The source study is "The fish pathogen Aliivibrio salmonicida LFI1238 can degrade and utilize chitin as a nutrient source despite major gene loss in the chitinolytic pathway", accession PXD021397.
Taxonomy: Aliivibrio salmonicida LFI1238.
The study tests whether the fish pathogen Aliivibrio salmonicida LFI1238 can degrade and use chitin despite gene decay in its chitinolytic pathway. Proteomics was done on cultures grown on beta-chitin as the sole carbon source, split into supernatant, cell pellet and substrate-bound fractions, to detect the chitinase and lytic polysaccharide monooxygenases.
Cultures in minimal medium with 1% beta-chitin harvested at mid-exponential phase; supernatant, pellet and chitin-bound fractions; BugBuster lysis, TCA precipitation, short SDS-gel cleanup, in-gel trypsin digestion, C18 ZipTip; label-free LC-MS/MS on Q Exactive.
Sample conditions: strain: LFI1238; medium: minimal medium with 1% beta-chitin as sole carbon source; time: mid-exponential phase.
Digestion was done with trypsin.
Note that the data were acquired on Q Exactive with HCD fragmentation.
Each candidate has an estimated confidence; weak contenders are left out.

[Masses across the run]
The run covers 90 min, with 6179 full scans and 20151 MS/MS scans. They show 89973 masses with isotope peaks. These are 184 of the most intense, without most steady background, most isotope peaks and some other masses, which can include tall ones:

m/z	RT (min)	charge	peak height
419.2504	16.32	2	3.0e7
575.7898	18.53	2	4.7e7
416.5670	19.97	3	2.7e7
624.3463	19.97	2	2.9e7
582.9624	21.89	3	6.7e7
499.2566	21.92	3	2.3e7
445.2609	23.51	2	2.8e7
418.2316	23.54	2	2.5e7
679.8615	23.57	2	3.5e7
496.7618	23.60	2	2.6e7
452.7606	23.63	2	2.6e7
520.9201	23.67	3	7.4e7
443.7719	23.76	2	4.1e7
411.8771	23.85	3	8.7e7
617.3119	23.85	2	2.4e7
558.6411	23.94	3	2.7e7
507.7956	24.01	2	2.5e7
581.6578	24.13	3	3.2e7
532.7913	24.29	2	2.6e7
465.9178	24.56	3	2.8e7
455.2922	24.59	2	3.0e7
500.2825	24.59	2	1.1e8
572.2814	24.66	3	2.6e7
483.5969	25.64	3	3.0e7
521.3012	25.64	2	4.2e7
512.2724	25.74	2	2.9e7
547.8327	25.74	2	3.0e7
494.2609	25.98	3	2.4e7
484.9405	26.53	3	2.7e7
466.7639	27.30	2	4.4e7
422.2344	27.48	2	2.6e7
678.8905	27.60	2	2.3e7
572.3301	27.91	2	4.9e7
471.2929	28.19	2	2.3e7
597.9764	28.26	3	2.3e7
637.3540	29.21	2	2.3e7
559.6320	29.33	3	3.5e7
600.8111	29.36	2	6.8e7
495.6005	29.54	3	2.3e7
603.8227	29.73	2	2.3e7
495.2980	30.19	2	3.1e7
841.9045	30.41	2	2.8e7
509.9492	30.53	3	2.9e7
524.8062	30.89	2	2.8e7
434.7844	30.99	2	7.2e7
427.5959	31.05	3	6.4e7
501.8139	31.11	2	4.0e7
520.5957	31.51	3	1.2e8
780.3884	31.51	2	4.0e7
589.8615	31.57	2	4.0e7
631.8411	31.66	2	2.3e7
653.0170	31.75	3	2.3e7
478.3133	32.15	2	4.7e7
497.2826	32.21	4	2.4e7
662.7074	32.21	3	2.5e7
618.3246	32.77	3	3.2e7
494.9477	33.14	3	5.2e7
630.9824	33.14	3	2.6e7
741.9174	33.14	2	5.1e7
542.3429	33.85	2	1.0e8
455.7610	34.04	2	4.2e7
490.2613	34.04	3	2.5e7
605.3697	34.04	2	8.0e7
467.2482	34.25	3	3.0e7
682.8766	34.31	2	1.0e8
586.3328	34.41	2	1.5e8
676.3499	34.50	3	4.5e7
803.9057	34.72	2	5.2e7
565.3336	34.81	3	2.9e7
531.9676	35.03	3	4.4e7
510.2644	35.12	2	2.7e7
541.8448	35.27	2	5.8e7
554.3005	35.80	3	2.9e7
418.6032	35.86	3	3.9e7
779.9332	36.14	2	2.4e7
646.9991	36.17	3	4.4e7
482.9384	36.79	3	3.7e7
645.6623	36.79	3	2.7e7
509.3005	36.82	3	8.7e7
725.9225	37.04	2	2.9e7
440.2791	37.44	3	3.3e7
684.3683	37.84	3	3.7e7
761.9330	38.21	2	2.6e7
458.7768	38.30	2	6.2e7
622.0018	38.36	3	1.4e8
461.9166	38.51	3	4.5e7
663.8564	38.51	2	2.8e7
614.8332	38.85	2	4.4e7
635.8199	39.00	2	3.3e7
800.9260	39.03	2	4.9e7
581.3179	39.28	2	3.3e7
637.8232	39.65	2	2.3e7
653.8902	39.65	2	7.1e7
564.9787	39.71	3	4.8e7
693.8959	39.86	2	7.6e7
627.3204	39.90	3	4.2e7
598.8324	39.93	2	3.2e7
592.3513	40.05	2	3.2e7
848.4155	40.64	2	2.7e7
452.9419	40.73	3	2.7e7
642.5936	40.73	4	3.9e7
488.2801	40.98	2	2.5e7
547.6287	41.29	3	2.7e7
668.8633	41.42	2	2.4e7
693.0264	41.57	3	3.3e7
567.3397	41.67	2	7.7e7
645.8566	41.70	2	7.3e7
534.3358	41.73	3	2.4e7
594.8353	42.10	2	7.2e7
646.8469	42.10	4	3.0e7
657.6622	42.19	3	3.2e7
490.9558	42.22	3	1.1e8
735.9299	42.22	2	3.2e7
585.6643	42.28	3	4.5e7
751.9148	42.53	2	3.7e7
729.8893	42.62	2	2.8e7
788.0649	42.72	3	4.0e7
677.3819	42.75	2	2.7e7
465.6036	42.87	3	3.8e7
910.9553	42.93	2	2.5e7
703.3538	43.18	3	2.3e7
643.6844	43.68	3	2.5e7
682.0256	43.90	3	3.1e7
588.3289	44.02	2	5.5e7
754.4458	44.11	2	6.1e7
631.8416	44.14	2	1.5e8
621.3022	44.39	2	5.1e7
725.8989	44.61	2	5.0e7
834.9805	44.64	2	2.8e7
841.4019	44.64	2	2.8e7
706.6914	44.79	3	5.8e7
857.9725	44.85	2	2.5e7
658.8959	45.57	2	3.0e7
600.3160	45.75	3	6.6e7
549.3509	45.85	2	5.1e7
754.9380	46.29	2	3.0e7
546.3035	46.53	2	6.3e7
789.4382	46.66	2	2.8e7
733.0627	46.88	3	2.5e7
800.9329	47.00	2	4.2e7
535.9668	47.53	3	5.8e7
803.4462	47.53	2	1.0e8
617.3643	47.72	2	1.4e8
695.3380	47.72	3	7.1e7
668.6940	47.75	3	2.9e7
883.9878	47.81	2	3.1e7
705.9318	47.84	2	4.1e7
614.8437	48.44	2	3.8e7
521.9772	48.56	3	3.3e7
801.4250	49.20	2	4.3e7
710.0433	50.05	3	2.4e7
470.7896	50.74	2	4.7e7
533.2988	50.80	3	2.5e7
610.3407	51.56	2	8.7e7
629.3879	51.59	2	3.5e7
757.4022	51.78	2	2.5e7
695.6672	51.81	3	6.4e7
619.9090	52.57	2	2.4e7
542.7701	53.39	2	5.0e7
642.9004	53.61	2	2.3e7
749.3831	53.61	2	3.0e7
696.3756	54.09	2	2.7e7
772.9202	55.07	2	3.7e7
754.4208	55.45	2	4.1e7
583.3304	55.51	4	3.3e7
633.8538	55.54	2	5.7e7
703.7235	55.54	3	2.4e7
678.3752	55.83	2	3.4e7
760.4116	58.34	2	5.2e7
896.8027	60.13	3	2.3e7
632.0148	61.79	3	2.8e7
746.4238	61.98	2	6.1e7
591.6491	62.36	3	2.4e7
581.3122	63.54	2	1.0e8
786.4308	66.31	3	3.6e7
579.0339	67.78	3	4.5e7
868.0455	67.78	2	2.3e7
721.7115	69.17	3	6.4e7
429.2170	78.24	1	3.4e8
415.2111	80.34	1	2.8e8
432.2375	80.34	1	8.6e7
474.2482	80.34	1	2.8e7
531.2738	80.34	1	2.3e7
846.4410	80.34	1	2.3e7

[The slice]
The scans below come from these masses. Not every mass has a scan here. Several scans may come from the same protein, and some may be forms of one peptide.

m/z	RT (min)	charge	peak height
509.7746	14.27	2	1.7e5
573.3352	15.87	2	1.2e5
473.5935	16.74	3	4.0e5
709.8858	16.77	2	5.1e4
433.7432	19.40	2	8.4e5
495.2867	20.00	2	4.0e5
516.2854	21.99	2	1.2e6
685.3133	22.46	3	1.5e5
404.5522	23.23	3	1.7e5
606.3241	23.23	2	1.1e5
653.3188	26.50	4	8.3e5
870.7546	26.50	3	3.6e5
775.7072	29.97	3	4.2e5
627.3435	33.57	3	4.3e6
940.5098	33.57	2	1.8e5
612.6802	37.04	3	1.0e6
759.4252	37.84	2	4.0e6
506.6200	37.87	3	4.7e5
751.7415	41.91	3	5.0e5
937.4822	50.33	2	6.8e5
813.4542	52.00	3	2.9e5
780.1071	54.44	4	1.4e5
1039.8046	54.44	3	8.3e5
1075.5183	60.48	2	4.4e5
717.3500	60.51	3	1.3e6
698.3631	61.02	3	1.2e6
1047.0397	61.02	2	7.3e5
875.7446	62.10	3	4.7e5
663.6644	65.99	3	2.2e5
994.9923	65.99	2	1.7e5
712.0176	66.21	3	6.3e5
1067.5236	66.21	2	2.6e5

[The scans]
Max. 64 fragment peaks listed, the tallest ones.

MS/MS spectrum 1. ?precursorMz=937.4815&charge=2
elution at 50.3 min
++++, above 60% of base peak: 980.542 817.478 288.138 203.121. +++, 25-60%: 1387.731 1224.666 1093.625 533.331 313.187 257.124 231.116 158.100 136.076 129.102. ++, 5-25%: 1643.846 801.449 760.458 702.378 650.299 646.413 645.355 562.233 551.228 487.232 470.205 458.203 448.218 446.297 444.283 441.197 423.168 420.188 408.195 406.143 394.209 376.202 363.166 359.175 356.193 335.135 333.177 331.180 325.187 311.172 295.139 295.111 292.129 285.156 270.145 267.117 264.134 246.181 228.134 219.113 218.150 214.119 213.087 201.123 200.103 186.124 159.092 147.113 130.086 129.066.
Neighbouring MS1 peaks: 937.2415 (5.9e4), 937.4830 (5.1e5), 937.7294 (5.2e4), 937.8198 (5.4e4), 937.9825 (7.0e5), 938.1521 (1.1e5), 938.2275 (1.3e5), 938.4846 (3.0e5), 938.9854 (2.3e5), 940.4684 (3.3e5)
ID: MVGAQYMLYGNLSSIVK (99%)
Protein: Penicillin-binding protein activator LpoB (VSAL_I1298, B6EK33)
Fragment assignments: int GA at 129.066 | y1-H2O at 129.102 | y1-NH3 at 130.086 | Y immonium at 136.076 | y1 at 147.113 | int AQ at 200.103 | int LS at 201.123 | a2 at 203.121 | int NL at 228.134 | b2 at 231.116 | y2 at 246.181 | int GAQ at 257.124 | int QY-CO at 264.134 | int YM-CO at 267.117 | int GNL at 285.156 | b3 at 288.138 | int QY at 292.129 | int YM at 295.111 | a4 at 331.180 | int YGN at 335.135 | int VGAQ at 356.193 | b4 at 359.175 | int AQY at 363.166 | int YML at 408.195 | int GAQY at 420.188 | int QYM at 423.168 | y4 at 446.297 | int LYGN at 448.218 | b5-NH3 at 470.205 | b5 at 487.232 | y5 at 533.331 | y6 at 646.413 | b6 at 650.299 | y7 at 760.458 | y8 at 817.478 | y9 at 980.542 | y10 at 1093.625 | y11 at 1224.666 | y12 at 1387.731 | y15 at 1643.846

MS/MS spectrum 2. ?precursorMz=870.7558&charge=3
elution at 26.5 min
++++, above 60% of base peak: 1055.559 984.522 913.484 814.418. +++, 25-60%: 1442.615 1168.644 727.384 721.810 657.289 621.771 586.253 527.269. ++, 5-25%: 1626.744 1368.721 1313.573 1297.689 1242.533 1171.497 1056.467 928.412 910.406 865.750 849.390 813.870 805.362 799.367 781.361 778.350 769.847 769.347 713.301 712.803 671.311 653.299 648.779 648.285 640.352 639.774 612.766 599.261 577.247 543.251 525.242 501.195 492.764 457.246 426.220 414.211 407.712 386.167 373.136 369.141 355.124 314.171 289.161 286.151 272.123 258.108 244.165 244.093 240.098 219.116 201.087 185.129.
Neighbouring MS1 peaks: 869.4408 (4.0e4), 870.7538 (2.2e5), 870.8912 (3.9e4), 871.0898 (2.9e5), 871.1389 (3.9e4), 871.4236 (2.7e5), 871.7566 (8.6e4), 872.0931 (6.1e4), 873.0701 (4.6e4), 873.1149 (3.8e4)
ID: ERQEQQEQDAAELAAVSSITHNR (99%)
Protein: DNA-directed RNA polymerase subunit omega (rpoZ, B6EPJ3)
Fragment assignments: int LA at 185.129 | int AE at 201.087 | int QE-H2O at 240.098 | int QD at 244.093 | int QE at 258.108 | int AAE at 272.123 | b2 at 286.151 | y2 at 289.161 | int AEL at 314.171 | int EQD-H2O at 355.124 | int EQD at 373.136 | int QEQ at 386.167 | y7(2+) at 407.712 | b3 at 414.211 | y3 at 426.220 | y8(2+) at 457.246 | y9(2+) at 492.764 | int QEQD at 501.195 | b4-H2O at 525.242 | y4 at 527.269 | b4 at 543.251 | b9-H2O(2+) at 577.247 | b9(2+) at 586.253 | b10-H2O(2+) at 612.766 | b10(2+) at 621.771 | y5 at 640.352 | b11-H2O(2+) at 648.285 | b11-NH3(2+) at 648.779 | b5-H2O at 653.299 | b11(2+) at 657.289 | b5 at 671.311 | b12-H2O(2+) at 712.803 | b12-NH3(2+) at 713.301 | b12(2+) at 721.810 | y6 at 727.384 | b13-H2O(2+) at 769.347 | b13-H2O(2+) 13C at 769.847 | b13(2+) at 778.350 | b6-H2O at 781.361 | b6 at 799.367 | b14-NH3(2+) at 805.362 | b14(2+) at 813.870 | y7 at 814.418 | b15(2+) at 849.390 | b7-H2O at 910.406 | y8 at 913.484 | b7 at 928.412 | y9 at 984.522 | y10 at 1055.559 | b8 at 1056.467 | y11 at 1168.644 | b9 at 1171.497 | b10 at 1242.533 | y12 at 1297.689 | b11 at 1313.573 | y13 at 1368.721 | b12 at 1442.615 | b14 at 1626.744

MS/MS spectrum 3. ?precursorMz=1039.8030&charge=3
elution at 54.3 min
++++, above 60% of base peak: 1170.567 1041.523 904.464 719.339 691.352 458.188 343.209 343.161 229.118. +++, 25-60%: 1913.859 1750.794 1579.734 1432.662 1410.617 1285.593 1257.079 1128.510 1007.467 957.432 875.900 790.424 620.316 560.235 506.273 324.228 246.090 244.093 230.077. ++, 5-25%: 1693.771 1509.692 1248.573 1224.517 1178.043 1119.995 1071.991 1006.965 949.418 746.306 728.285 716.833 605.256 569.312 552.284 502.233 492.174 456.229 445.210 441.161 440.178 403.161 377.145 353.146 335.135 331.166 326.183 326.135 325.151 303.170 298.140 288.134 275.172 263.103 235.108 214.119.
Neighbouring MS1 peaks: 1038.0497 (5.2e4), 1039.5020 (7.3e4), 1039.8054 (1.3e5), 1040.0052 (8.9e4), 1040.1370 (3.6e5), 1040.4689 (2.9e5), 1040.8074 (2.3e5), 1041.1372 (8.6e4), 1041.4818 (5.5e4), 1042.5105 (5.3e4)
ID: DLNDFGTVNEVYGNFFDEHNVANYPAR (99%)
Protein: Endoribonuclease L-PSP (VSAL_I0517, B6EMC1)
Fragment assignments: int VN at 214.119 | b2 at 229.118 | int ND at 230.077 | int DF-CO at 235.108 | int NE at 244.093 | int DF at 263.103 | b3-H2O at 325.151 | b3-NH3 at 326.135 | y3-NH3 at 326.183 | int YGN at 335.135 | b3 at 343.161 | y3 at 343.209 | int NDF at 377.145 | b4-H2O at 440.178 | b4-NH3 at 441.161 | b4 at 458.188 | y4 at 506.273 | b5 at 605.256 | y5 at 620.316 | y6 at 691.352 | y12(2+) at 716.833 | b7-NH3 at 746.306 | y7 at 790.424 | y15(2+) at 875.900 | y8 at 904.464 | y16(2+) at 957.432 | y17(2+) at 1006.965 | y17(2+) 13C at 1007.467 | y9 at 1041.523 | y19-NH3(2+) at 1119.995 | y19(2+) at 1128.510 | y10 at 1170.567 | y20(2+) at 1178.043 | y22-NH3(2+) at 1248.573 | y22(2+) at 1257.079 | y11 at 1285.593 | y12 at 1432.662 | y13 at 1579.734 | y14 at 1693.771 | y15 at 1750.794 | y16 at 1913.859
Apparently also in the isolation window: MNPLLVSVEDNFPMTDAGK (2+, m/z 1039.50): b2 at 246.090 | y3 at 275.172 | b4 at 456.229 | b5 at 569.312 | y7 at 719.339 | y11 at 1224.517 | y13 at 1410.617 | y14 at 1509.692

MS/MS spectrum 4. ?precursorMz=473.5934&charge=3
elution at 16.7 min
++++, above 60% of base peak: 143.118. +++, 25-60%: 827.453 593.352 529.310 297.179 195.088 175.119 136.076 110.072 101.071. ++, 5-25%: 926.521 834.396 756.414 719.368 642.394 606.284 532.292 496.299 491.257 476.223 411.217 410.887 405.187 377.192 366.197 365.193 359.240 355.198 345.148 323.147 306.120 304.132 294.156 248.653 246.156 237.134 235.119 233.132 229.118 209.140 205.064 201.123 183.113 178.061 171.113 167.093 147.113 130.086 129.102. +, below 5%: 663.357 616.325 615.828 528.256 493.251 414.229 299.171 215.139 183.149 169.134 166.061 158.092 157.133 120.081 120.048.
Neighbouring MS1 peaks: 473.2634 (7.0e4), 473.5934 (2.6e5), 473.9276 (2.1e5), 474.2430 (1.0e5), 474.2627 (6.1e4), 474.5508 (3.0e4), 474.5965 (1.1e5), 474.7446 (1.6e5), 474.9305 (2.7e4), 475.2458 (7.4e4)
ID: GIQGHVAYPHIAR (99%)
Protein: Succinyl-diaminopimelate desuccinylase (dapE, B6EJS8)
Fragment assignments: Q immonium at 101.071 | H immonium at 110.072 | Y immonium at 136.076 | a2 at 143.118 | y1-NH3 at 158.092 | int GH-CO at 167.093 | b2 at 171.113 | y1 at 175.119 | int GH at 195.088 | int HV-CO at 209.140 | int PH at 235.119 | int HV at 237.134 | y2 at 246.156 | y4(2+) at 248.653 | int GHV at 294.156 | y5(2+) at 297.179 | b3 at 299.171 | int QGH at 323.147 | y3 at 359.240 | int GHVA at 365.193 | y7(2+) at 414.229 | b5-NH3 at 476.223 | b5 at 493.251 | y4 at 496.299 | y9(2+) at 532.292 | y5 at 593.352 | y11-NH3(2+) at 616.325 | b7 at 663.357 | y6 at 756.414 | y7 at 827.453 | y8 at 926.521
Apparently also in the isolation window: LDLDTQSR (2+, m/z 474.24): b2 at 229.118 | y4 at 491.257 | y5 at 606.284 | y6 at 719.368 | y7 at 834.396

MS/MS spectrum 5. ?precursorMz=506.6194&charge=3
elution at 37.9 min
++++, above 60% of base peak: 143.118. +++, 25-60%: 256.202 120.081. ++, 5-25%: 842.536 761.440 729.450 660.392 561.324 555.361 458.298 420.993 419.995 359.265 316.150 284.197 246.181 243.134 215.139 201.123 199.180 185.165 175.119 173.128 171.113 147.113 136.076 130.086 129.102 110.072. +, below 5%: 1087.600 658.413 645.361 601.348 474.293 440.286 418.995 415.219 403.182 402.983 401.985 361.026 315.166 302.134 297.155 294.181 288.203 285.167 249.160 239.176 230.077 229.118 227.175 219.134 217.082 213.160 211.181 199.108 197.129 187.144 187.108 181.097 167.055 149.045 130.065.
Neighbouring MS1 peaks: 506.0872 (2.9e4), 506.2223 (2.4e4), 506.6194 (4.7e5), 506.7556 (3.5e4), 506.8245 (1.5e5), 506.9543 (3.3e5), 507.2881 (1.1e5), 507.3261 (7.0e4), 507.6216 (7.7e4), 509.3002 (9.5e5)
ID: AVIESSGLTVSDIVK (99%)
Protein: Endoribonuclease L-PSP (VSAL_I0517, B6EMC1)
Fragment assignments: y1-H2O at 129.102 | y1-NH3 at 130.086 | a2 at 143.118 | y1 at 147.113 | b2 at 171.113 | int TV-CO at 173.128 | int VI-CO at 185.165 | int VS at 187.108 | int LT-CO at 187.144 | int LT-H2O at 197.129 | int TV at 201.123 | int VI at 213.160 | int LT at 215.139 | int ES at 217.082 | int DI at 229.118 | int IE at 243.134 | y2 at 246.181 | a3 at 256.202 | b3 at 284.197 | int VSD at 302.134 | int SDI at 316.150 | y3 at 359.265 | int TVSD at 403.182 | int VSDI at 415.219 | y4 at 474.293 | y5 at 561.324 | y6 at 660.392 | y7 at 761.440 | y11-H2O at 1087.600

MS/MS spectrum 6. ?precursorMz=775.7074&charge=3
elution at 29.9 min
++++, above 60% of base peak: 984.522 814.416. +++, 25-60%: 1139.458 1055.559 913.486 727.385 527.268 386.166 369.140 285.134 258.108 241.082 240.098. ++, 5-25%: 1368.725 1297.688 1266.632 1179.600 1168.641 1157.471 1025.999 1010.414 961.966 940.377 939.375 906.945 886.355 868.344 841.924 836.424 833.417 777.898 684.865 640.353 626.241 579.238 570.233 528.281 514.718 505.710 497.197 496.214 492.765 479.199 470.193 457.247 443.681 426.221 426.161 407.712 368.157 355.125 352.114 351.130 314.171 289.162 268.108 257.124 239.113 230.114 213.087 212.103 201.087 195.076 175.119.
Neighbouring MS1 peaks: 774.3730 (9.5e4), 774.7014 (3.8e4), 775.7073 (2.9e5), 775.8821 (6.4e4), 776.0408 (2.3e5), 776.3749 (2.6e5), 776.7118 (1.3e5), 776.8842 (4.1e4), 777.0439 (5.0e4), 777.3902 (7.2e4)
Against scan 2, this peptide measures about 285.15 Da lighter. The peaks in common include that scan's y8, y8(2+), y9, y9(2+), y10, y11, y12 and y13. Moved by the same mass: that scan's b4 to 258.108 (b2 here), b5 to 386.166 (b3 here), b9 to 886.355 (b7 here), b12 to 1157.471 (b10 here).
ID: QEQQEQDAAELAAVSSITHNR (99%)
Protein: DNA-directed RNA polymerase subunit omega (rpoZ, B6EPJ3)
Fragment assignments: y1 at 175.119 | int AE at 201.087 | a2 at 230.114 | int TH at 239.113 | b2-H2O at 240.098 | b2-NH3 at 241.082 | int QQ at 257.124 | b2 at 258.108 | y2 at 289.162 | int AEL at 314.171 | b3-H2O at 368.157 | b3-NH3 at 369.140 | b3 at 386.166 | y7(2+) at 407.712 | y3 at 426.221 | y8(2+) at 457.247 | y9(2+) at 492.765 | b4-H2O at 496.214 | b4-NH3 at 497.197 | y4 at 527.268 | y10(2+) at 528.281 | b5-NH3 at 626.241 | y5 at 640.353 | y13(2+) at 684.865 | y6 at 727.385 | y15(2+) at 777.898 | y7 at 814.416 | y16-NH3(2+) at 833.417 | y16(2+) at 841.924 | b7-H2O at 868.344 | b7 at 886.355 | y8 at 913.486 | b8-H2O at 939.375 | b8-H2O 13C at 940.377 | y18-NH3(2+) at 961.966 | y9 at 984.522 | b9-H2O at 1010.414 | y19-NH3(2+) at 1025.999 | y10 at 1055.559 | b10-H2O at 1139.458 | b10 at 1157.471 | y11 at 1168.641 | y12 at 1297.688 | y13 at 1368.725

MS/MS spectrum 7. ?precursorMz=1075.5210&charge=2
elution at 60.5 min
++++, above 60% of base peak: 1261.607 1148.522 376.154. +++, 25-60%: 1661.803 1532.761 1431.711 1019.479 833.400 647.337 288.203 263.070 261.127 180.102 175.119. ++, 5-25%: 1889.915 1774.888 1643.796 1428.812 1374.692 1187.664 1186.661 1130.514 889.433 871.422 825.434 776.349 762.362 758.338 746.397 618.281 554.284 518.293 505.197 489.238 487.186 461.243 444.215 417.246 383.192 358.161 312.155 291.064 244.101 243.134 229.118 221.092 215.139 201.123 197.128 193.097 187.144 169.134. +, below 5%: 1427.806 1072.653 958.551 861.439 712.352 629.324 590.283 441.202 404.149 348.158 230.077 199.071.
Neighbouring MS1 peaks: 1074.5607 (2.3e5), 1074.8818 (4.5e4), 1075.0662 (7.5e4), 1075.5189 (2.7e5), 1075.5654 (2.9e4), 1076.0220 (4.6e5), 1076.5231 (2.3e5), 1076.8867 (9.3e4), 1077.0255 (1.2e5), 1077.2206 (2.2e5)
ID: LM(+15.99)DLETGLIEWADETEIR (99%)
Protein: Penicillin-binding protein activator LpoB (VSAL_I1298, B6EK33)
Fragment assignments: y1 at 175.119 | b2-CH4SO at 197.128 | int DL-CO at 201.123 | int LE-CO at 215.139 | int DL at 229.118 | int LE at 243.134 | b2 at 261.127 | int M(+15.99)D at 263.070 | y2 at 288.203 | b3-CH4SO at 312.155 | a3 at 348.158 | int DLE at 358.161 | b3 at 376.154 | y3 at 417.246 | a4 at 461.243 | b4 at 489.238 | int M(+15.99)DLE at 505.197 | y4 at 518.293 | b5-CH4SO at 554.284 | a5 at 590.283 | b5 at 618.281 | y5-H2O at 629.324 | y5 at 647.337 | b7-CH4SO at 712.352 | b7-H2O at 758.338 | y6 at 762.362 | b7 at 776.349 | b8-CH4SO at 825.434 | y7 at 833.400 | a8 at 861.439 | b8-H2O at 871.422 | b8 at 889.433 | y8 at 1019.479 | y9-H2O at 1130.514 | y9 at 1148.522 | y10 at 1261.607 | y11 at 1374.692 | y12 at 1431.711 | y13 at 1532.761 | y14-H2O at 1643.796 | y14 at 1661.803 | y15 at 1774.888 | y16 at 1889.915

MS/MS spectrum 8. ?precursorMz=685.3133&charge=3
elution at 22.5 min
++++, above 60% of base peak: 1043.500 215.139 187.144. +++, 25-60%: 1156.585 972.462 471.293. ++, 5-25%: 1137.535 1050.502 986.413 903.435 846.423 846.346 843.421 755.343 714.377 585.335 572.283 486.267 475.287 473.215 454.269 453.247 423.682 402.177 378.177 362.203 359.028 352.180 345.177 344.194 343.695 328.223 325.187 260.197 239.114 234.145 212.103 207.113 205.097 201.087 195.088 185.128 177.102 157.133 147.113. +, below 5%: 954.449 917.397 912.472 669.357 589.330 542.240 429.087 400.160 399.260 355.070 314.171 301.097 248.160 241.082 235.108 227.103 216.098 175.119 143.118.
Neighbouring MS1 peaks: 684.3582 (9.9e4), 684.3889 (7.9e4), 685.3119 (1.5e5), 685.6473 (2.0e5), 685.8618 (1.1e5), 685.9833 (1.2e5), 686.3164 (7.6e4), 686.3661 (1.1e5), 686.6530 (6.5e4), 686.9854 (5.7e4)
ID: THYAVNC(+57.02)ASFGC(+57.02)PNLQSK (99%)
Protein: Exported protein (VSAL_I0373, B6ELJ6)
Fragment assignments: y1 at 147.113 | y2 at 234.145 | b2 at 239.114 | int PNL at 325.187 | y6(2+) at 343.695 | y3-H2O at 344.194 | y3-NH3 at 345.177 | y3 at 362.203 | b3 at 402.177 | b7(2+) at 423.682 | int PNLQ at 453.247 | b4 at 473.215 | y4 at 475.287 | b5 at 572.283 | y5 at 589.330 | y6-NH3 at 669.357 | y8 at 903.435 | b8 at 917.397 | b9-H2O at 986.413 | y9 at 1050.502 | y10 at 1137.535

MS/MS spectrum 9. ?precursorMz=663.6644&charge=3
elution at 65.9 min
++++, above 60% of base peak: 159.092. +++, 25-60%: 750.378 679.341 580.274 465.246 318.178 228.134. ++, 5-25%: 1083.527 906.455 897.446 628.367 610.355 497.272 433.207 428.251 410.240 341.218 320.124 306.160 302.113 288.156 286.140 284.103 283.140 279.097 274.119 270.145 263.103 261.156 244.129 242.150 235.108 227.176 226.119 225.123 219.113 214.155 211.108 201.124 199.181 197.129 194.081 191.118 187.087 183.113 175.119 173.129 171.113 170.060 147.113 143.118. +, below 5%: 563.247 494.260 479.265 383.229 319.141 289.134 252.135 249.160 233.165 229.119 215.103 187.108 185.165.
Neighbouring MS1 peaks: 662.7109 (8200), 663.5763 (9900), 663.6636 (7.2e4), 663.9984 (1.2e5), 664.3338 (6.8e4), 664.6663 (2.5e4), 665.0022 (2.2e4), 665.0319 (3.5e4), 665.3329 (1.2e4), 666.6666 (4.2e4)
ID: VQLSSIYDWFAVDFGNK (99%)
Protein: Exported protein (VSAL_I0373, B6ELJ6)
Fragment assignments: int AV-CO at 143.118 | y1 at 147.113 | W immonium at 159.092 | int AV at 171.113 | int LS-CO at 173.129 | int LS-H2O at 183.113 | int VD-CO at 187.108 | int FA-CO at 191.118 | int LS at 201.124 | b2-NH3 at 211.108 | int QL-CO at 214.155 | int VD at 215.103 | int FA at 219.113 | b2 at 228.134 | int DF-CO at 235.108 | int QL at 242.150 | y2-NH3 at 244.129 | y2 at 261.156 | int DF at 263.103 | int LSS-H2O at 270.145 | int DW-CO at 274.119 | int YD at 279.097 | int AVD at 286.140 | int LSS at 288.156 | int DW at 302.113 | y3 at 318.178 | int FGN at 319.141 | int DFG at 320.124 | b3 at 341.218 | b4-H2O at 410.240 | b4 at 428.251 | int FAVD at 433.207 | y4 at 465.246 | b5-H2O at 497.272 | y5-NH3 at 563.247 | y5 at 580.274 | b6-H2O at 610.355 | b6 at 628.367 | y6 at 679.341 | y7 at 750.378 | y8 at 897.446 | b8 at 906.455 | y9 at 1083.527

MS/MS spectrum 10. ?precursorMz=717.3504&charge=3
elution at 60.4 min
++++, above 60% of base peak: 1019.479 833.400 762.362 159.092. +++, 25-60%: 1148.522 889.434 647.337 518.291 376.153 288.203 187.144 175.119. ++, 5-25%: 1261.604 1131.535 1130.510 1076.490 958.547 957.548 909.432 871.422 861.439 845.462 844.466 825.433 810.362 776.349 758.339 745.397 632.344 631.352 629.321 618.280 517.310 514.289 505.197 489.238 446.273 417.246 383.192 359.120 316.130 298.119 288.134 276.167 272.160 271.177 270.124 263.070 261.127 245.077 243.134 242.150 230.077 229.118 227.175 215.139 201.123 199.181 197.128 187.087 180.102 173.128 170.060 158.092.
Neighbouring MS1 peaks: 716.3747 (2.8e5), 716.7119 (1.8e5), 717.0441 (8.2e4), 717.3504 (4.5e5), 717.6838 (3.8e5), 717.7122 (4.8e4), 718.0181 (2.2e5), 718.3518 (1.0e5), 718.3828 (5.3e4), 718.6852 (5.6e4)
Same neutral mass as scan 7, at another charge and at about the same time. Shared peaks include scan 7's y3, y4, y5, y6, y7, y8, y9 and y10.
ID: LM(+15.99)DLETGLIEWADETEIR (99%)
Protein: Penicillin-binding protein activator LpoB (VSAL_I1298, B6EK33)
Fragment assignments: y1-NH3 at 158.092 | W immonium at 159.092 | y1 at 175.119 | b2-CH4SO at 197.128 | int LI-CO at 199.181 | int DL-CO at 201.123 | int LI at 227.175 | int DL at 229.118 | int LE at 243.134 | int DE at 245.077 | b2 at 261.127 | int M(+15.99)D at 263.070 | y2-NH3 at 271.177 | int TGL at 272.160 | int EW-CO at 288.134 | y2 at 288.203 | int EW-H2O at 298.119 | int EW at 316.130 | b3 at 376.153 | y3 at 417.246 | b4 at 489.238 | int M(+15.99)DLE at 505.197 | y4 at 518.291 | b5 at 618.280 | y5-H2O at 629.321 | y5 at 647.337 | b7-H2O at 758.339 | y6 at 762.362 | b7 at 776.349 | b8-CH4SO at 825.433 | y7 at 833.400 | a8 at 861.439 | b8-H2O at 871.422 | b8 at 889.434 | y8 at 1019.479 | y9-H2O at 1130.510 | y9 at 1148.522 | y10 at 1261.604
Apparently also in the isolation window: TINDEFGAIDILVNNAGITR (3+, m/z 716.04): b2 at 215.139 | y2 at 276.167 | y4 at 446.273 | y5 at 517.310 | y6 at 631.352 | y7 at 745.397 | y8 at 844.466 | y9 at 957.548 | b10 at 1076.490

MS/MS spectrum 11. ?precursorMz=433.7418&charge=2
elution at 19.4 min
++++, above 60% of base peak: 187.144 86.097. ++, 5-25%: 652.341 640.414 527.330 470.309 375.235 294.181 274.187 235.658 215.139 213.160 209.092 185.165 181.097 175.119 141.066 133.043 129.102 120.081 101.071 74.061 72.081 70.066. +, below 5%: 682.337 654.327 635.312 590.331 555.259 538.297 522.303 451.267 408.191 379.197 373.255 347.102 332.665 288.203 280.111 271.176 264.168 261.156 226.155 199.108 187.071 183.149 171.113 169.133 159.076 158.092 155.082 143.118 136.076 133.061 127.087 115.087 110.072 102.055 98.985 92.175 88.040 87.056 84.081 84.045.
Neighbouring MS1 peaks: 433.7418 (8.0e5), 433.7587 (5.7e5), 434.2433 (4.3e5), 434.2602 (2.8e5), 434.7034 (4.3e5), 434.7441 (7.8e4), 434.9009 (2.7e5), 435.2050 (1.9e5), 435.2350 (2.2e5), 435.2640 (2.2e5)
ID: TLNSYLR (99%)
Protein: Exported protein (VSAL_I0373, B6ELJ6)
Fragment assignments: a1 at 74.061 | L/I immonium at 86.097 | N immonium at 87.056 | Y immonium at 136.076 | y1-NH3 at 158.092 | y1 at 175.119 | a2 at 187.144 | b2 at 215.139 | y2-NH3 at 271.176 | y2 at 288.203 | y3 at 451.267 | y4 at 538.297 | y5-NH3 at 635.312 | y5 at 652.341
Apparently also in the isolation window: EPLGPVVR (2+, m/z 433.76): y2 at 274.187 | y3 at 373.255 | y4 at 470.309 | y5 at 527.330 | y6 at 640.414

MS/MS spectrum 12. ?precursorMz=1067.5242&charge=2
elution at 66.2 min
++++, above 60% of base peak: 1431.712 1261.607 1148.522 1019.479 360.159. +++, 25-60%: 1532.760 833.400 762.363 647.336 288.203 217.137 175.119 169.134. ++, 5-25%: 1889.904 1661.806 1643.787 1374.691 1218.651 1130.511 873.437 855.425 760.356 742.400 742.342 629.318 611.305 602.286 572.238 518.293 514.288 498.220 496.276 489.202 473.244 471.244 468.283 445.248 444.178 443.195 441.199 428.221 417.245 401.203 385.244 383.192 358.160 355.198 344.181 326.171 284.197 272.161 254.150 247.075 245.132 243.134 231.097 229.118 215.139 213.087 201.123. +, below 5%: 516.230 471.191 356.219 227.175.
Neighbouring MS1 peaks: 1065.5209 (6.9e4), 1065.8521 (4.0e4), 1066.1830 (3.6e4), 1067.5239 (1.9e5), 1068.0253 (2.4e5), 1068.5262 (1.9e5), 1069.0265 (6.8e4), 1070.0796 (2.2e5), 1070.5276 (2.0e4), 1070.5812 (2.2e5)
Relative to scan 7, the neutral mass is about 15.99 Da lighter. Recurring here: that scan's y8, y9, y10, y11, y12, y13, y14 and y16. Moved by the same mass: scan 7's b2 to 245.132, b3 to 360.159, b4 to 473.244, b5 to 602.286, b7 to 760.356.
ID: LMDLETGLIEWADETEIR (99%)
Protein: Penicillin-binding protein activator LpoB (VSAL_I1298, B6EK33)
Fragment assignments: y1 at 175.119 | int DL-CO at 201.123 | int ET-H2O at 213.087 | int LE-CO at 215.139 | a2 at 217.137 | int LI at 227.175 | int DL at 229.118 | int ET at 231.097 | int LE at 243.134 | b2 at 245.132 | int MD at 247.075 | int TGL-H2O at 254.150 | int TGL at 272.161 | int GLI at 284.197 | y2 at 288.203 | int LET-H2O at 326.171 | int LET at 344.181 | int LIE at 356.219 | int DLE at 358.160 | b3 at 360.159 | int TGLI at 385.244 | int LETG at 401.203 | y3 at 417.245 | a4 at 445.248 | b4 at 473.244 | int MDLE at 489.202 | y4 at 518.293 | b5 at 602.286 | y5 at 647.336 | b7-H2O at 742.342 | b7 at 760.356 | y6 at 762.363 | y7 at 833.400 | b8-H2O at 855.425 | b8 at 873.437 | y8 at 1019.479 | y9-H2O at 1130.511 | y9 at 1148.522 | y10 at 1261.607 | y11 at 1374.691 | y12 at 1431.712 | y13 at 1532.760 | y14-H2O at 1643.787 | y14 at 1661.806 | y16 at 1889.904

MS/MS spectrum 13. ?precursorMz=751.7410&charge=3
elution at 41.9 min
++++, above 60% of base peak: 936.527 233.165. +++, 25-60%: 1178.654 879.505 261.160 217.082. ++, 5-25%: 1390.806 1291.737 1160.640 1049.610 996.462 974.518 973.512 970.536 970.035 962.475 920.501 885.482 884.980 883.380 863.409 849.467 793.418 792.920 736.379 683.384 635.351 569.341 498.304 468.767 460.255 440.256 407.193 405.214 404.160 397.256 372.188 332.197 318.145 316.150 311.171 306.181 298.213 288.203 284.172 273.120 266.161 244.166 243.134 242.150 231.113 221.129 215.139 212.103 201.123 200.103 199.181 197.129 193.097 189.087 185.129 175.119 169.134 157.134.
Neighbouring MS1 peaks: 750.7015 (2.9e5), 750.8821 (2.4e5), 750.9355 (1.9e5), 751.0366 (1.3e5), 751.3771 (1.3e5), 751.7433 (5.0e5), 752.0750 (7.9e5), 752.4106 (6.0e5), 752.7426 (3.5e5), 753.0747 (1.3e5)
ID: FIAQMGSQVIELGPVNATIHK (99%)
Protein: Succinyl-diaminopimelate desuccinylase (dapE, B6EJS8)
Fragment assignments: int IA-CO at 157.134 | int PV-CO at 169.134 | int IA at 185.129 | int PV at 197.129 | int AQ at 200.103 | int TI at 215.139 | a2 at 233.165 | int IE at 243.134 | b2 at 261.160 | y2-H2O at 266.161 | int GSQ at 273.120 | y2 at 284.172 | int PVN at 311.171 | b3 at 332.197 | int GSQV at 372.188 | y3 at 397.256 | int QMGS at 404.160 | y8(2+) at 440.256 | b4 at 460.255 | y9(2+) at 468.767 | y4 at 498.304 | y5 at 569.341 | y6 at 683.384 | b8 at 863.409 | y8 at 879.505 | y9 at 936.527 | b9 at 962.475 | y10 at 1049.610 | y11-H2O at 1160.640 | y11 at 1178.654 | y12 at 1291.737 | y13 at 1390.806

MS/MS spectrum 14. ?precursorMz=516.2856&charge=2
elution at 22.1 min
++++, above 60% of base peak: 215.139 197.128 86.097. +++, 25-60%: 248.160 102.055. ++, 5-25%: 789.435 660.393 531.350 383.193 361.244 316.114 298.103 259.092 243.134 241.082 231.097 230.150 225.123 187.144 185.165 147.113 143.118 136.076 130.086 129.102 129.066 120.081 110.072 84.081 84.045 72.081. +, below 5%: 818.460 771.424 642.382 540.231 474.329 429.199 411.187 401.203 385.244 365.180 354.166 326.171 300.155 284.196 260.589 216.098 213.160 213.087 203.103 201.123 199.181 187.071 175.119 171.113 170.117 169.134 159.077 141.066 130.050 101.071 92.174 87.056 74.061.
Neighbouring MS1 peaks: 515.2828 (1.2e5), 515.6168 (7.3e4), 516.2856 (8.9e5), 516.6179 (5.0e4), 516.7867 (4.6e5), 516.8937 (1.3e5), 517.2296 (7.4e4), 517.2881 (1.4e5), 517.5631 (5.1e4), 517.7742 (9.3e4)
ID: EIEEGLITK (99%)
Protein: DNA-directed RNA polymerase subunit omega (rpoZ, B6EPJ3)
Fragment assignments: T immonium at 74.061 | E-H2O immonium at 84.045 | K-NH3 immonium at 84.081 | L/I immonium at 86.097 | a1 at 102.055 | y1-H2O at 129.102 | y1-NH3 at 130.086 | int GL-CO at 143.118 | y1 at 147.113 | int EG-CO at 159.077 | int GL at 171.113 | int EG at 187.071 | a2 at 215.139 | b2-H2O at 225.123 | y2-H2O at 230.150 | int EE-CO at 231.097 | int EE-H2O at 241.082 | b2 at 243.134 | y2 at 248.160 | int EE at 259.092 | int GLI at 284.196 | int EEG-H2O at 298.103 | int EGL at 300.155 | int EEG at 316.114 | b3-H2O at 354.166 | y3 at 361.244 | int GLIT at 385.244 | int IEEG at 429.199 | y4 at 474.329 | y5 at 531.350 | b5-H2O at 540.231 | y6-H2O at 642.382 | y6 at 660.393 | y7-H2O at 771.424 | y7 at 789.435

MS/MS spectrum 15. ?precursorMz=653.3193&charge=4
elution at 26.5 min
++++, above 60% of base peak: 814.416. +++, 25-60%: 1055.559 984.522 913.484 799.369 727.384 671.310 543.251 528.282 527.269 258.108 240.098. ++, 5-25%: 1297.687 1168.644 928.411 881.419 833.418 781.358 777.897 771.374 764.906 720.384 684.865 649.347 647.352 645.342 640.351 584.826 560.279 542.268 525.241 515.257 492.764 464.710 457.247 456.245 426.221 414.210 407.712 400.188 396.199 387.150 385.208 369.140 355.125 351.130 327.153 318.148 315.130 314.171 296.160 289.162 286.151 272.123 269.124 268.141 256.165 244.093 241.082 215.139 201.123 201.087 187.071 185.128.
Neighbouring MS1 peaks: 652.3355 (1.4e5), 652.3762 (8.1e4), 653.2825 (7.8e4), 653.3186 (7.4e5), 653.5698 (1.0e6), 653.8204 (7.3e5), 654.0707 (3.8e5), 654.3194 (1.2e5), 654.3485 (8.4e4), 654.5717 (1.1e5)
The same neutral mass as scan 2, at another charge and at about the same time. The peaks in common include scan 2's y7(2+), y8, y8(2+), y9, y9(2+), y10, y11 and y12.
ID: ERQEQQEQDAAELAAVSSITHNR (99%)
Protein: DNA-directed RNA polymerase subunit omega (rpoZ, B6EPJ3)
Fragment assignments: int LA at 185.128 | int DA at 187.071 | int AE at 201.087 | int SI at 201.123 | int IT at 215.139 | int QE-H2O at 240.098 | int QD at 244.093 | int LAA at 256.165 | int QE at 258.108 | b2-H2O at 268.141 | b2-NH3 at 269.124 | int AAE at 272.123 | b2 at 286.151 | y2 at 289.162 | int AEL-H2O at 296.160 | int AEL at 314.171 | int QDA at 315.130 | b5-H2O(2+) at 327.153 | int AAEL at 385.208 | int DAAE at 387.150 | b3-H2O at 396.199 | b6(2+) at 400.188 | y7(2+) at 407.712 | b3 at 414.210 | y3 at 426.221 | y8(2+) at 457.247 | b7(2+) at 464.710 | y9(2+) at 492.764 | a4 at 515.257 | b4-H2O at 525.241 | y4 at 527.269 | y10(2+) at 528.282 | int RQEQ at 542.268 | b4 at 543.251 | y11(2+) at 584.826 | y5 at 640.351 | y12(2+) at 649.347 | b5 at 671.310 | y13(2+) at 684.865 | y14(2+) at 720.384 | y6 at 727.384 | a6 at 771.374 | y15(2+) at 777.897 | b6-H2O at 781.358 | b6 at 799.369 | y7 at 814.416 | y16-NH3(2+) at 833.418 | y8 at 913.484 | b7 at 928.411 | y9 at 984.522 | y10 at 1055.559 | y11 at 1168.644 | y12 at 1297.687

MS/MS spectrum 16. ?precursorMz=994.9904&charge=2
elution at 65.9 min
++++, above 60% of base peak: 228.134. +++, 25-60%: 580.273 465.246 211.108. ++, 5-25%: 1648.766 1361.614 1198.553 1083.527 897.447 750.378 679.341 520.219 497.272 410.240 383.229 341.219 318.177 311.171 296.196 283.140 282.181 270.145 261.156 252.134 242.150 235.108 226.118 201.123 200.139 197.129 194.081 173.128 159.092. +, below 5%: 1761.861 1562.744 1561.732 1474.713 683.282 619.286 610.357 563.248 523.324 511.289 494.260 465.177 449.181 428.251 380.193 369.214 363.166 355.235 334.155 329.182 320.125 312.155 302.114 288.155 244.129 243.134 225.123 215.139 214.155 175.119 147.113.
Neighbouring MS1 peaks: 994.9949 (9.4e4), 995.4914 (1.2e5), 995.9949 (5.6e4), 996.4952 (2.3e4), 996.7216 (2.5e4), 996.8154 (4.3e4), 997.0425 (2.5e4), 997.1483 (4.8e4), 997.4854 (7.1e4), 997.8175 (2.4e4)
Same neutral mass as scan 9, in a different charge state and at about the same time. Shared peaks include that scan's y2, y3, y4, y5, y6, y7, y8 and y9.
ID: VQLSSIYDWFAVDFGNK (99%)
Protein: Exported protein (VSAL_I0373, B6ELJ6)
Fragment assignments: y1 at 147.113 | W immonium at 159.092 | int LS-CO at 173.128 | a2 at 200.139 | int LS at 201.123 | b2-NH3 at 211.108 | int QL-CO at 214.155 | b2 at 228.134 | int QL at 242.150 | y2-NH3 at 244.129 | y2 at 261.156 | int LSS-H2O at 270.145 | int LSS at 288.155 | int DW at 302.114 | int QLS-H2O at 311.171 | y3 at 318.177 | int DFG at 320.125 | int QLS at 329.182 | int WF at 334.155 | b3 at 341.219 | b4-H2O at 410.240 | b4 at 428.251 | int DWF at 449.181 | int YDW at 465.177 | y4 at 465.246 | b5-H2O at 497.272 | int DWFA at 520.219 | y5-NH3 at 563.248 | y5 at 580.273 | b6-H2O at 610.357 | y6 at 679.341 | y7 at 750.378 | y8 at 897.447 | y9 at 1083.527 | y10 at 1198.553 | y11 at 1361.614 | y12 at 1474.713 | y13 at 1561.732 | y13 13C at 1562.744 | y14 at 1648.766 | y15 at 1761.861

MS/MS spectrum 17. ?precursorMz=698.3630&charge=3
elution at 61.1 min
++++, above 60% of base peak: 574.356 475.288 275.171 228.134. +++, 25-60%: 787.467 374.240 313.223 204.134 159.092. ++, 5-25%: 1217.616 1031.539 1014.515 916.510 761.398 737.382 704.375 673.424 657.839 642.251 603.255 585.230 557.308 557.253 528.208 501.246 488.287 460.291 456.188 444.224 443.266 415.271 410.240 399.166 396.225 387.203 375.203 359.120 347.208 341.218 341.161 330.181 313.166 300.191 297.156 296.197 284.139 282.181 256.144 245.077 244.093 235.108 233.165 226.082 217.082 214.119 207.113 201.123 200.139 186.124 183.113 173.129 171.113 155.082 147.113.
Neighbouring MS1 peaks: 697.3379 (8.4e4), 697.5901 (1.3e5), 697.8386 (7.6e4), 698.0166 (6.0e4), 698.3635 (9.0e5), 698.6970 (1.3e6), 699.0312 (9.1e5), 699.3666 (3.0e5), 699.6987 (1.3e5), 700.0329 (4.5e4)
ID: LGGLFSFGPWDENVVTVAGK (99%)
Protein: Exported protein (VSAL_I0373, B6ELJ6)
Fragment assignments: y1 at 147.113 | int GP at 155.082 | W immonium at 159.092 | b2 at 171.113 | int VT-CO at 173.129 | int VT-H2O at 183.113 | y2-H2O at 186.124 | a3 at 200.139 | int VT at 201.123 | y2 at 204.134 | int FS-CO at 207.113 | int NV at 214.119 | int DE-CO at 217.082 | int EN-H2O at 226.082 | b3 at 228.134 | int FS at 235.108 | int EN at 244.093 | int DE at 245.077 | int PW-CO at 256.144 | y3 at 275.171 | int VVT-H2O at 282.181 | int PW at 284.139 | int VVT at 300.191 | a4 at 313.223 | int GPW at 341.161 | b4 at 341.218 | int DEN at 359.120 | y4 at 374.240 | int GGLF at 375.203 | int PWD at 399.166 | int GPWD at 456.188 | a5 at 460.291 | y5 at 475.288 | b5 at 488.287 | int PWDE at 528.208 | b6-H2O at 557.308 | y6 at 574.356 | int PWDEN at 642.251 | y12(2+) at 657.839 | y7 at 673.424 | b7-H2O at 704.375 | b8-H2O at 761.398 | y8 at 787.467 | y9 at 916.510 | y10-NH3 at 1014.515 | y10 at 1031.539 | y11 at 1217.616

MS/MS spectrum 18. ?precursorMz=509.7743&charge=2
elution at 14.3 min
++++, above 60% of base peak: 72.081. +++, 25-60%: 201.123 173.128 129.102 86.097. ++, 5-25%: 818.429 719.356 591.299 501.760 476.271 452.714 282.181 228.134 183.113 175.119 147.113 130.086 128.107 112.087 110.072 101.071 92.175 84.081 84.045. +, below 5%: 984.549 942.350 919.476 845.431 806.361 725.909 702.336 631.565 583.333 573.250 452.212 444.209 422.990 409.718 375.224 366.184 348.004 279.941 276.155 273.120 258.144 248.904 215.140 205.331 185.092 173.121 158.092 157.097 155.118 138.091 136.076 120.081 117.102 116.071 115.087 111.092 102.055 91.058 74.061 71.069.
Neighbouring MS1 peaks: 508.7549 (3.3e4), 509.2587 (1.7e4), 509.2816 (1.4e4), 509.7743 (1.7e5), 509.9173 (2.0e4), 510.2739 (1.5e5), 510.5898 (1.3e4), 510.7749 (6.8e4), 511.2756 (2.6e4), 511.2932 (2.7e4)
ID: VTVQDTVEK (99%)
Protein: DNA-directed RNA polymerase subunit omega (rpoZ, B6EPJ3)
Fragment assignments: V immonium at 72.081 | T immonium at 74.061 | E-H2O immonium at 84.045 | K-NH3 immonium at 84.081 | Q immonium at 101.071 | E immonium at 102.055 | y1-H2O at 129.102 | y1-NH3 at 130.086 | y1 at 147.113 | a2 at 173.128 | b2-H2O at 183.113 | b2 at 201.123 | int VQ at 228.134 | y2-H2O at 258.144 | y2 at 276.155 | b3-H2O at 282.181 | y3 at 375.224 | y7(2+) at 409.718 | int TVQD at 444.209 | y4 at 476.271 | y5 at 591.299 | y6-NH3 at 702.336 | y6 at 719.356 | y7 at 818.429 | y8 at 919.476

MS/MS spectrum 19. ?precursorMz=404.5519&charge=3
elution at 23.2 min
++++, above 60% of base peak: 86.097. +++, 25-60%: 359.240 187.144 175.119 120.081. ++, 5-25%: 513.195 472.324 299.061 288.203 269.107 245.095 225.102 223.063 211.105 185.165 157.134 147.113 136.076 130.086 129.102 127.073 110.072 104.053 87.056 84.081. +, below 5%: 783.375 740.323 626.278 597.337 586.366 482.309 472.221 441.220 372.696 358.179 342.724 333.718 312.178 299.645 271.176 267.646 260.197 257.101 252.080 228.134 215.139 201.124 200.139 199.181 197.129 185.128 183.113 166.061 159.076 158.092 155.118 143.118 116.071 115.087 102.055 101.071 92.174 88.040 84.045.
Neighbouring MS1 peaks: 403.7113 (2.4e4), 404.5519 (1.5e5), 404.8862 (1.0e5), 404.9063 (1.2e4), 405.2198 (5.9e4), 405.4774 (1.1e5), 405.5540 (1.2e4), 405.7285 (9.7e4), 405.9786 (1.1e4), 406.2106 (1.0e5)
ID: TLTLNDIEHR (98%)
Protein: Exported protein (VSAL_I0373, B6ELJ6)
Fragment assignments: E-H2O immonium at 84.045 | L/I immonium at 86.097 | N immonium at 87.056 | D immonium at 88.040 | E immonium at 102.055 | H immonium at 110.072 | y1-NH3 at 158.092 | y1 at 175.119 | a2 at 187.144 | b2-H2O at 197.129 | b2 at 215.139 | y2 at 312.178 | y3 at 441.220 | y6 at 783.375

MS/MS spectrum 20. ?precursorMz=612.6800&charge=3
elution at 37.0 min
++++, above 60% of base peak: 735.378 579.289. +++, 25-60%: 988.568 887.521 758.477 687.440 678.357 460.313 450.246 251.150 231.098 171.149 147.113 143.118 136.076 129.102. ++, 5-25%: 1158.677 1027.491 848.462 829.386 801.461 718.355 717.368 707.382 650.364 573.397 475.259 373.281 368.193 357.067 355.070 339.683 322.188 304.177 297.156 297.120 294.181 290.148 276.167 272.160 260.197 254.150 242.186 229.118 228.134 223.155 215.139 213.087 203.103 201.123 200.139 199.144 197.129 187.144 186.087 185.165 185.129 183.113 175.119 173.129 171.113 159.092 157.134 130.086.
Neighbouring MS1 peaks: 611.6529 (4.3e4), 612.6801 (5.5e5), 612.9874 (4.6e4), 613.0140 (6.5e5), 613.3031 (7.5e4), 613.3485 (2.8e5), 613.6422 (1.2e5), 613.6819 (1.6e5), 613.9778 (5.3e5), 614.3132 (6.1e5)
ID: HLAQEVGITEANLSILK (99%)
Protein: HTH-type transcriptional regulator (VSAL_I1216, B6EJN6)
Fragment assignments: y1-H2O at 129.102 | y1-NH3 at 130.086 | int GI-CO at 143.118 | y1 at 147.113 | int LA-CO at 157.134 | int GI at 171.113 | int LS-CO at 173.129 | int LS-H2O at 183.113 | int LA at 185.129 | int AN at 186.087 | y3(2+) at 187.144 | int IT-H2O at 197.129 | int NL-CO at 200.139 | int LS at 201.123 | int TE-CO at 203.103 | int TE-H2O at 213.087 | int IT at 215.139 | a2 at 223.155 | int NL at 228.134 | int EV at 229.118 | int TE at 231.098 | y2-H2O at 242.186 | b2 at 251.150 | int GIT-H2O at 254.150 | y2 at 260.197 | int GIT at 272.160 | b5(2+) at 290.148 | b3-H2O at 304.177 | b3 at 322.188 | b6(2+) at 339.683 | b7(2+) at 368.193 | y3 at 373.281 | b4 at 450.246 | y4 at 460.313 | b9(2+) at 475.259 | y5 at 573.397 | b5 at 579.289 | a6 at 650.364 | b6 at 678.357 | y6 at 687.440 | a7 at 707.382 | b7-H2O at 717.368 | b7-NH3 at 718.355 | b7 at 735.378 | y7 at 758.477 | b8 at 848.462 | y8 at 887.521 | y9 at 988.568 | y11 at 1158.677

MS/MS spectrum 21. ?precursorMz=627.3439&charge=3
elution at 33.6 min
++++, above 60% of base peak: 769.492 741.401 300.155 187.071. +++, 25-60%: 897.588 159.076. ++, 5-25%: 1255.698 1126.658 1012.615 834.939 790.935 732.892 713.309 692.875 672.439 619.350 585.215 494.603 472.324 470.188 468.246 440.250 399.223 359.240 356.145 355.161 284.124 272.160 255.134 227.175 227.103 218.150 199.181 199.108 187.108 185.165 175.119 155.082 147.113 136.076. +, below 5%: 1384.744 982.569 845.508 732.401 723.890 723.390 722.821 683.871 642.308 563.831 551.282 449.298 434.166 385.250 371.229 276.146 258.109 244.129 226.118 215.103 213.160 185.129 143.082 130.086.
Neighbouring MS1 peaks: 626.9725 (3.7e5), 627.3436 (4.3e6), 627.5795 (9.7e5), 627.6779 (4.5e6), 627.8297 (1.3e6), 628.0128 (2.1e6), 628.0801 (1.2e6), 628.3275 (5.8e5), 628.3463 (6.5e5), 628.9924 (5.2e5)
ID: DALVPEENDKPTVIALR (99%)
Protein: DNA-directed RNA polymerase subunit omega (rpoZ, B6EPJ3)
Fragment assignments: a2 at 159.076 | y1 at 175.119 | int AL at 185.129 | int LV-CO at 185.165 | b2 at 187.071 | int PT at 199.108 | int LV at 213.160 | int PE at 227.103 | int DK at 244.129 | a3 at 272.160 | b3 at 300.155 | int PEE at 356.145 | y3 at 359.240 | a4 at 371.229 | y7(2+) at 385.250 | b4 at 399.223 | y8(2+) at 449.298 | int PEEN at 470.188 | y4 at 472.324 | y10(2+) at 563.831 | int PEEND at 585.215 | y11-H2O(2+) at 619.350 | y6 at 672.439 | y12-H2O(2+) at 683.871 | y12(2+) at 692.875 | int PEENDK at 713.309 | y13-H2O(2+) at 732.401 | y13-NH3(2+) at 732.892 | y13(2+) at 741.401 | y7 at 769.492 | y14(2+) at 790.935 | y8 at 897.588 | y9 at 1012.615 | y10 at 1126.658 | y11 at 1255.698 | y12 at 1384.744

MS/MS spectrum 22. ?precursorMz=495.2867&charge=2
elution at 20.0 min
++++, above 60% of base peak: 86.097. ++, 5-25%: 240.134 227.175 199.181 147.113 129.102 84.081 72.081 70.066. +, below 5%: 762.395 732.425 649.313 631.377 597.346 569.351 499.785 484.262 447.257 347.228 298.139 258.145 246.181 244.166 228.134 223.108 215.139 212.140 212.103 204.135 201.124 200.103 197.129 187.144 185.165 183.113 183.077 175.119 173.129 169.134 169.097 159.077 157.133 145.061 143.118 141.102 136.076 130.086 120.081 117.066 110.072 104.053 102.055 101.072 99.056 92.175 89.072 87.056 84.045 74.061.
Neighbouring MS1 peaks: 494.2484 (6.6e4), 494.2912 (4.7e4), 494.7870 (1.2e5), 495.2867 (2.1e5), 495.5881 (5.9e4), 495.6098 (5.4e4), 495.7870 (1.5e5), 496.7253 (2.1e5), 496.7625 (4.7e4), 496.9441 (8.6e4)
ID: GSLTGNLTVK (99%)
Protein: Succinyl-diaminopimelate desuccinylase (dapE, B6EJS8)
Fragment assignments: V immonium at 72.081 | T immonium at 74.061 | K-NH3 immonium at 84.081 | L/I immonium at 86.097 | N immonium at 87.056 | a2 at 117.066 | y1-H2O at 129.102 | y1-NH3 at 130.086 | b2 at 145.061 | y1 at 147.113 | int TG at 159.077 | int SL-CO at 173.129 | int SL-H2O at 183.113 | int LT-CO at 187.144 | int LT-H2O at 197.129 | int SL at 201.124 | int LT at 215.139 | int NL at 228.134 | b3-H2O at 240.134 | y2 at 246.181 | b3 at 258.145 | y3 at 347.228 | y6 at 631.377 | y7 at 732.425

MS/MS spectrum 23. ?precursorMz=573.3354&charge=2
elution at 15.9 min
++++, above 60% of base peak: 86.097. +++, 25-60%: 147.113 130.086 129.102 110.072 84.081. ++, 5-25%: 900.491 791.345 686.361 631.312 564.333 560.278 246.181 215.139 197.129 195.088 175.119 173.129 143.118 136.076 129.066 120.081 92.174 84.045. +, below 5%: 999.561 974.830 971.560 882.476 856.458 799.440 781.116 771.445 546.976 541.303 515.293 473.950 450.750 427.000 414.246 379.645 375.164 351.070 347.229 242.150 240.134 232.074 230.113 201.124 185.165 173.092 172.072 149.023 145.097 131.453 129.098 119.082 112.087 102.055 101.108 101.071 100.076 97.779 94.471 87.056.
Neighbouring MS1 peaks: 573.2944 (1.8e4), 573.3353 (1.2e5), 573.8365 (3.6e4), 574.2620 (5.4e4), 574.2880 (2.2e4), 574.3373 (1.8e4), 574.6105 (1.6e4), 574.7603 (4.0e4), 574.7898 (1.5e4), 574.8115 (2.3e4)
Compared with scan 22, this peptide measures about 156.10 Da heavier. Shared peaks include scan 22's y1, y2 and y3. Moved by the same mass: scan 22's b3 to 414.246 (b4 here).
ID: RGSLTGNLTVK (99%)
Protein: Succinyl-diaminopimelate desuccinylase (dapE, B6EJS8)
Fragment assignments: K-NH3 immonium at 84.081 | L/I immonium at 86.097 | N immonium at 87.056 | K immonium at 101.108 | R-NH3 immonium at 112.087 | y1-H2O at 129.102 | y1-NH3 at 130.086 | y1 at 147.113 | int GN at 172.072 | int SL-CO at 173.129 | int LT-H2O at 197.129 | int SL at 201.124 | int LT at 215.139 | y2 at 246.181 | y3 at 347.229 | b4 at 414.246 | b9(2+) at 450.750 | b5 at 515.293 | precursor-H2O(2+) at 564.333 | b7 at 686.361 | a8 at 771.445 | b8 at 799.440 | b9-H2O at 882.476 | b9 at 900.491 | y10-H2O at 971.560 | b10 at 999.561
Apparently also in the isolation window: GALDC(+57.02)AGVNDR (2+, m/z 574.26): b2 at 129.066 | y1 at 175.119 | b3 at 242.150 | y5 at 560.278 | y6 at 631.312 | y7 at 791.345

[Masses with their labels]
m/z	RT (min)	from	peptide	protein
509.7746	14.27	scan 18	VTVQDTVEK	rpoZ
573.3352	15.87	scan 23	RGSLTGNLTVK	dapE
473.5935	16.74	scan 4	GIQGHVAYPHIAR	dapE
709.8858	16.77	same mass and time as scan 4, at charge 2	GIQGHVAYPHIAR	dapE
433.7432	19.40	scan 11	TLNSYLR	Exported protein (B6ELJ6)
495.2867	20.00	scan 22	GSLTGNLTVK	dapE
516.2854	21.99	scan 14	EIEEGLITK	rpoZ
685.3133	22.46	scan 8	THYAVNC(+57.02)ASFGC(+57.02)PNLQSK	Exported protein (B6ELJ6)
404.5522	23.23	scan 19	TLTLNDIEHR	Exported protein (B6ELJ6)
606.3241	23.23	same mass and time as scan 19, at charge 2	TLTLNDIEHR	Exported protein (B6ELJ6)
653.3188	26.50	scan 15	ERQEQQEQDAAELAAVSSITHNR	rpoZ
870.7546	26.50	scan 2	ERQEQQEQDAAELAAVSSITHNR	rpoZ
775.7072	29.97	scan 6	QEQQEQDAAELAAVSSITHNR	rpoZ
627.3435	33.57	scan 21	DALVPEENDKPTVIALR	rpoZ
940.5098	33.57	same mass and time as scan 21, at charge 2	DALVPEENDKPTVIALR	rpoZ
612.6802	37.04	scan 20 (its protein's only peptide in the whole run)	HLAQEVGITEANLSILK	HTH-type transcriptional regulator (B6EJN6) (rests on one peptide)
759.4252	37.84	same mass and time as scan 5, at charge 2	AVIESSGLTVSDIVK	Endoribonuclease L-PSP (B6EMC1)
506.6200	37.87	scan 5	AVIESSGLTVSDIVK	Endoribonuclease L-PSP (B6EMC1)
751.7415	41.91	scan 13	FIAQMGSQVIELGPVNATIHK	dapE
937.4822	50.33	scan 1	MVGAQYMLYGNLSSIVK	Penicillin-binding protein activator LpoB (B6EK33)
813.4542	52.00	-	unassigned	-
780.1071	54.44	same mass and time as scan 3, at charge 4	DLNDFGTVNEVYGNFFDEHNVANYPAR	Endoribonuclease L-PSP (B6EMC1)
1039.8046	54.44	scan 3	DLNDFGTVNEVYGNFFDEHNVANYPAR	Endoribonuclease L-PSP (B6EMC1)
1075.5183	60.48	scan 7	LM(+15.99)DLETGLIEWADETEIR	Penicillin-binding protein activator LpoB (B6EK33)
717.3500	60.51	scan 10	LM(+15.99)DLETGLIEWADETEIR	Penicillin-binding protein activator LpoB (B6EK33)
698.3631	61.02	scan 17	LGGLFSFGPWDENVVTVAGK	Exported protein (B6ELJ6)
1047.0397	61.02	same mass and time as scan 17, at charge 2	LGGLFSFGPWDENVVTVAGK	Exported protein (B6ELJ6)
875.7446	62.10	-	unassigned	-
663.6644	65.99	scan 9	VQLSSIYDWFAVDFGNK	Exported protein (B6ELJ6)
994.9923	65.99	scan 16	VQLSSIYDWFAVDFGNK	Exported protein (B6ELJ6)
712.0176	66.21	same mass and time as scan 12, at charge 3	LMDLETGLIEWADETEIR	Penicillin-binding protein activator LpoB (B6EK33)
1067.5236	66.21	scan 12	LMDLETGLIEWADETEIR	Penicillin-binding protein activator LpoB (B6EK33)

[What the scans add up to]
- Scans 1, 7, 10 and 12: 2 peptides of Penicillin-binding protein activator LpoB (VSAL_I1298, B6EK33). These scans cover residues 137-153 and 169-186 of its 196 residues.
- Scans 2, 6, 14, 15, 18 and 21: 5 peptides of DNA-directed RNA polymerase subunit omega (rpoZ, B6EPJ3). These scans cover residues 4-12, 36-61 and 68-90 of its 90 residues.
- Scans 3 and 5: 2 peptides of Endoribonuclease L-PSP (VSAL_I0517, B6EMC1). These scans cover residues 59-73 and 80-106 of its 129 residues.
- Scans 4, 13, 22 and 23: 4 peptides of Succinyl-diaminopimelate desuccinylase (dapE, B6EJS8). These scans cover residues 180-203 and 331-351 of its 377 residues.
- Scans 8, 9, 11, 16, 17 and 19: 5 peptides of Exported protein (VSAL_I0373, B6ELJ6). These scans cover residues 93-99, 142-171, 182-199 and 231-247 of its 279 residues.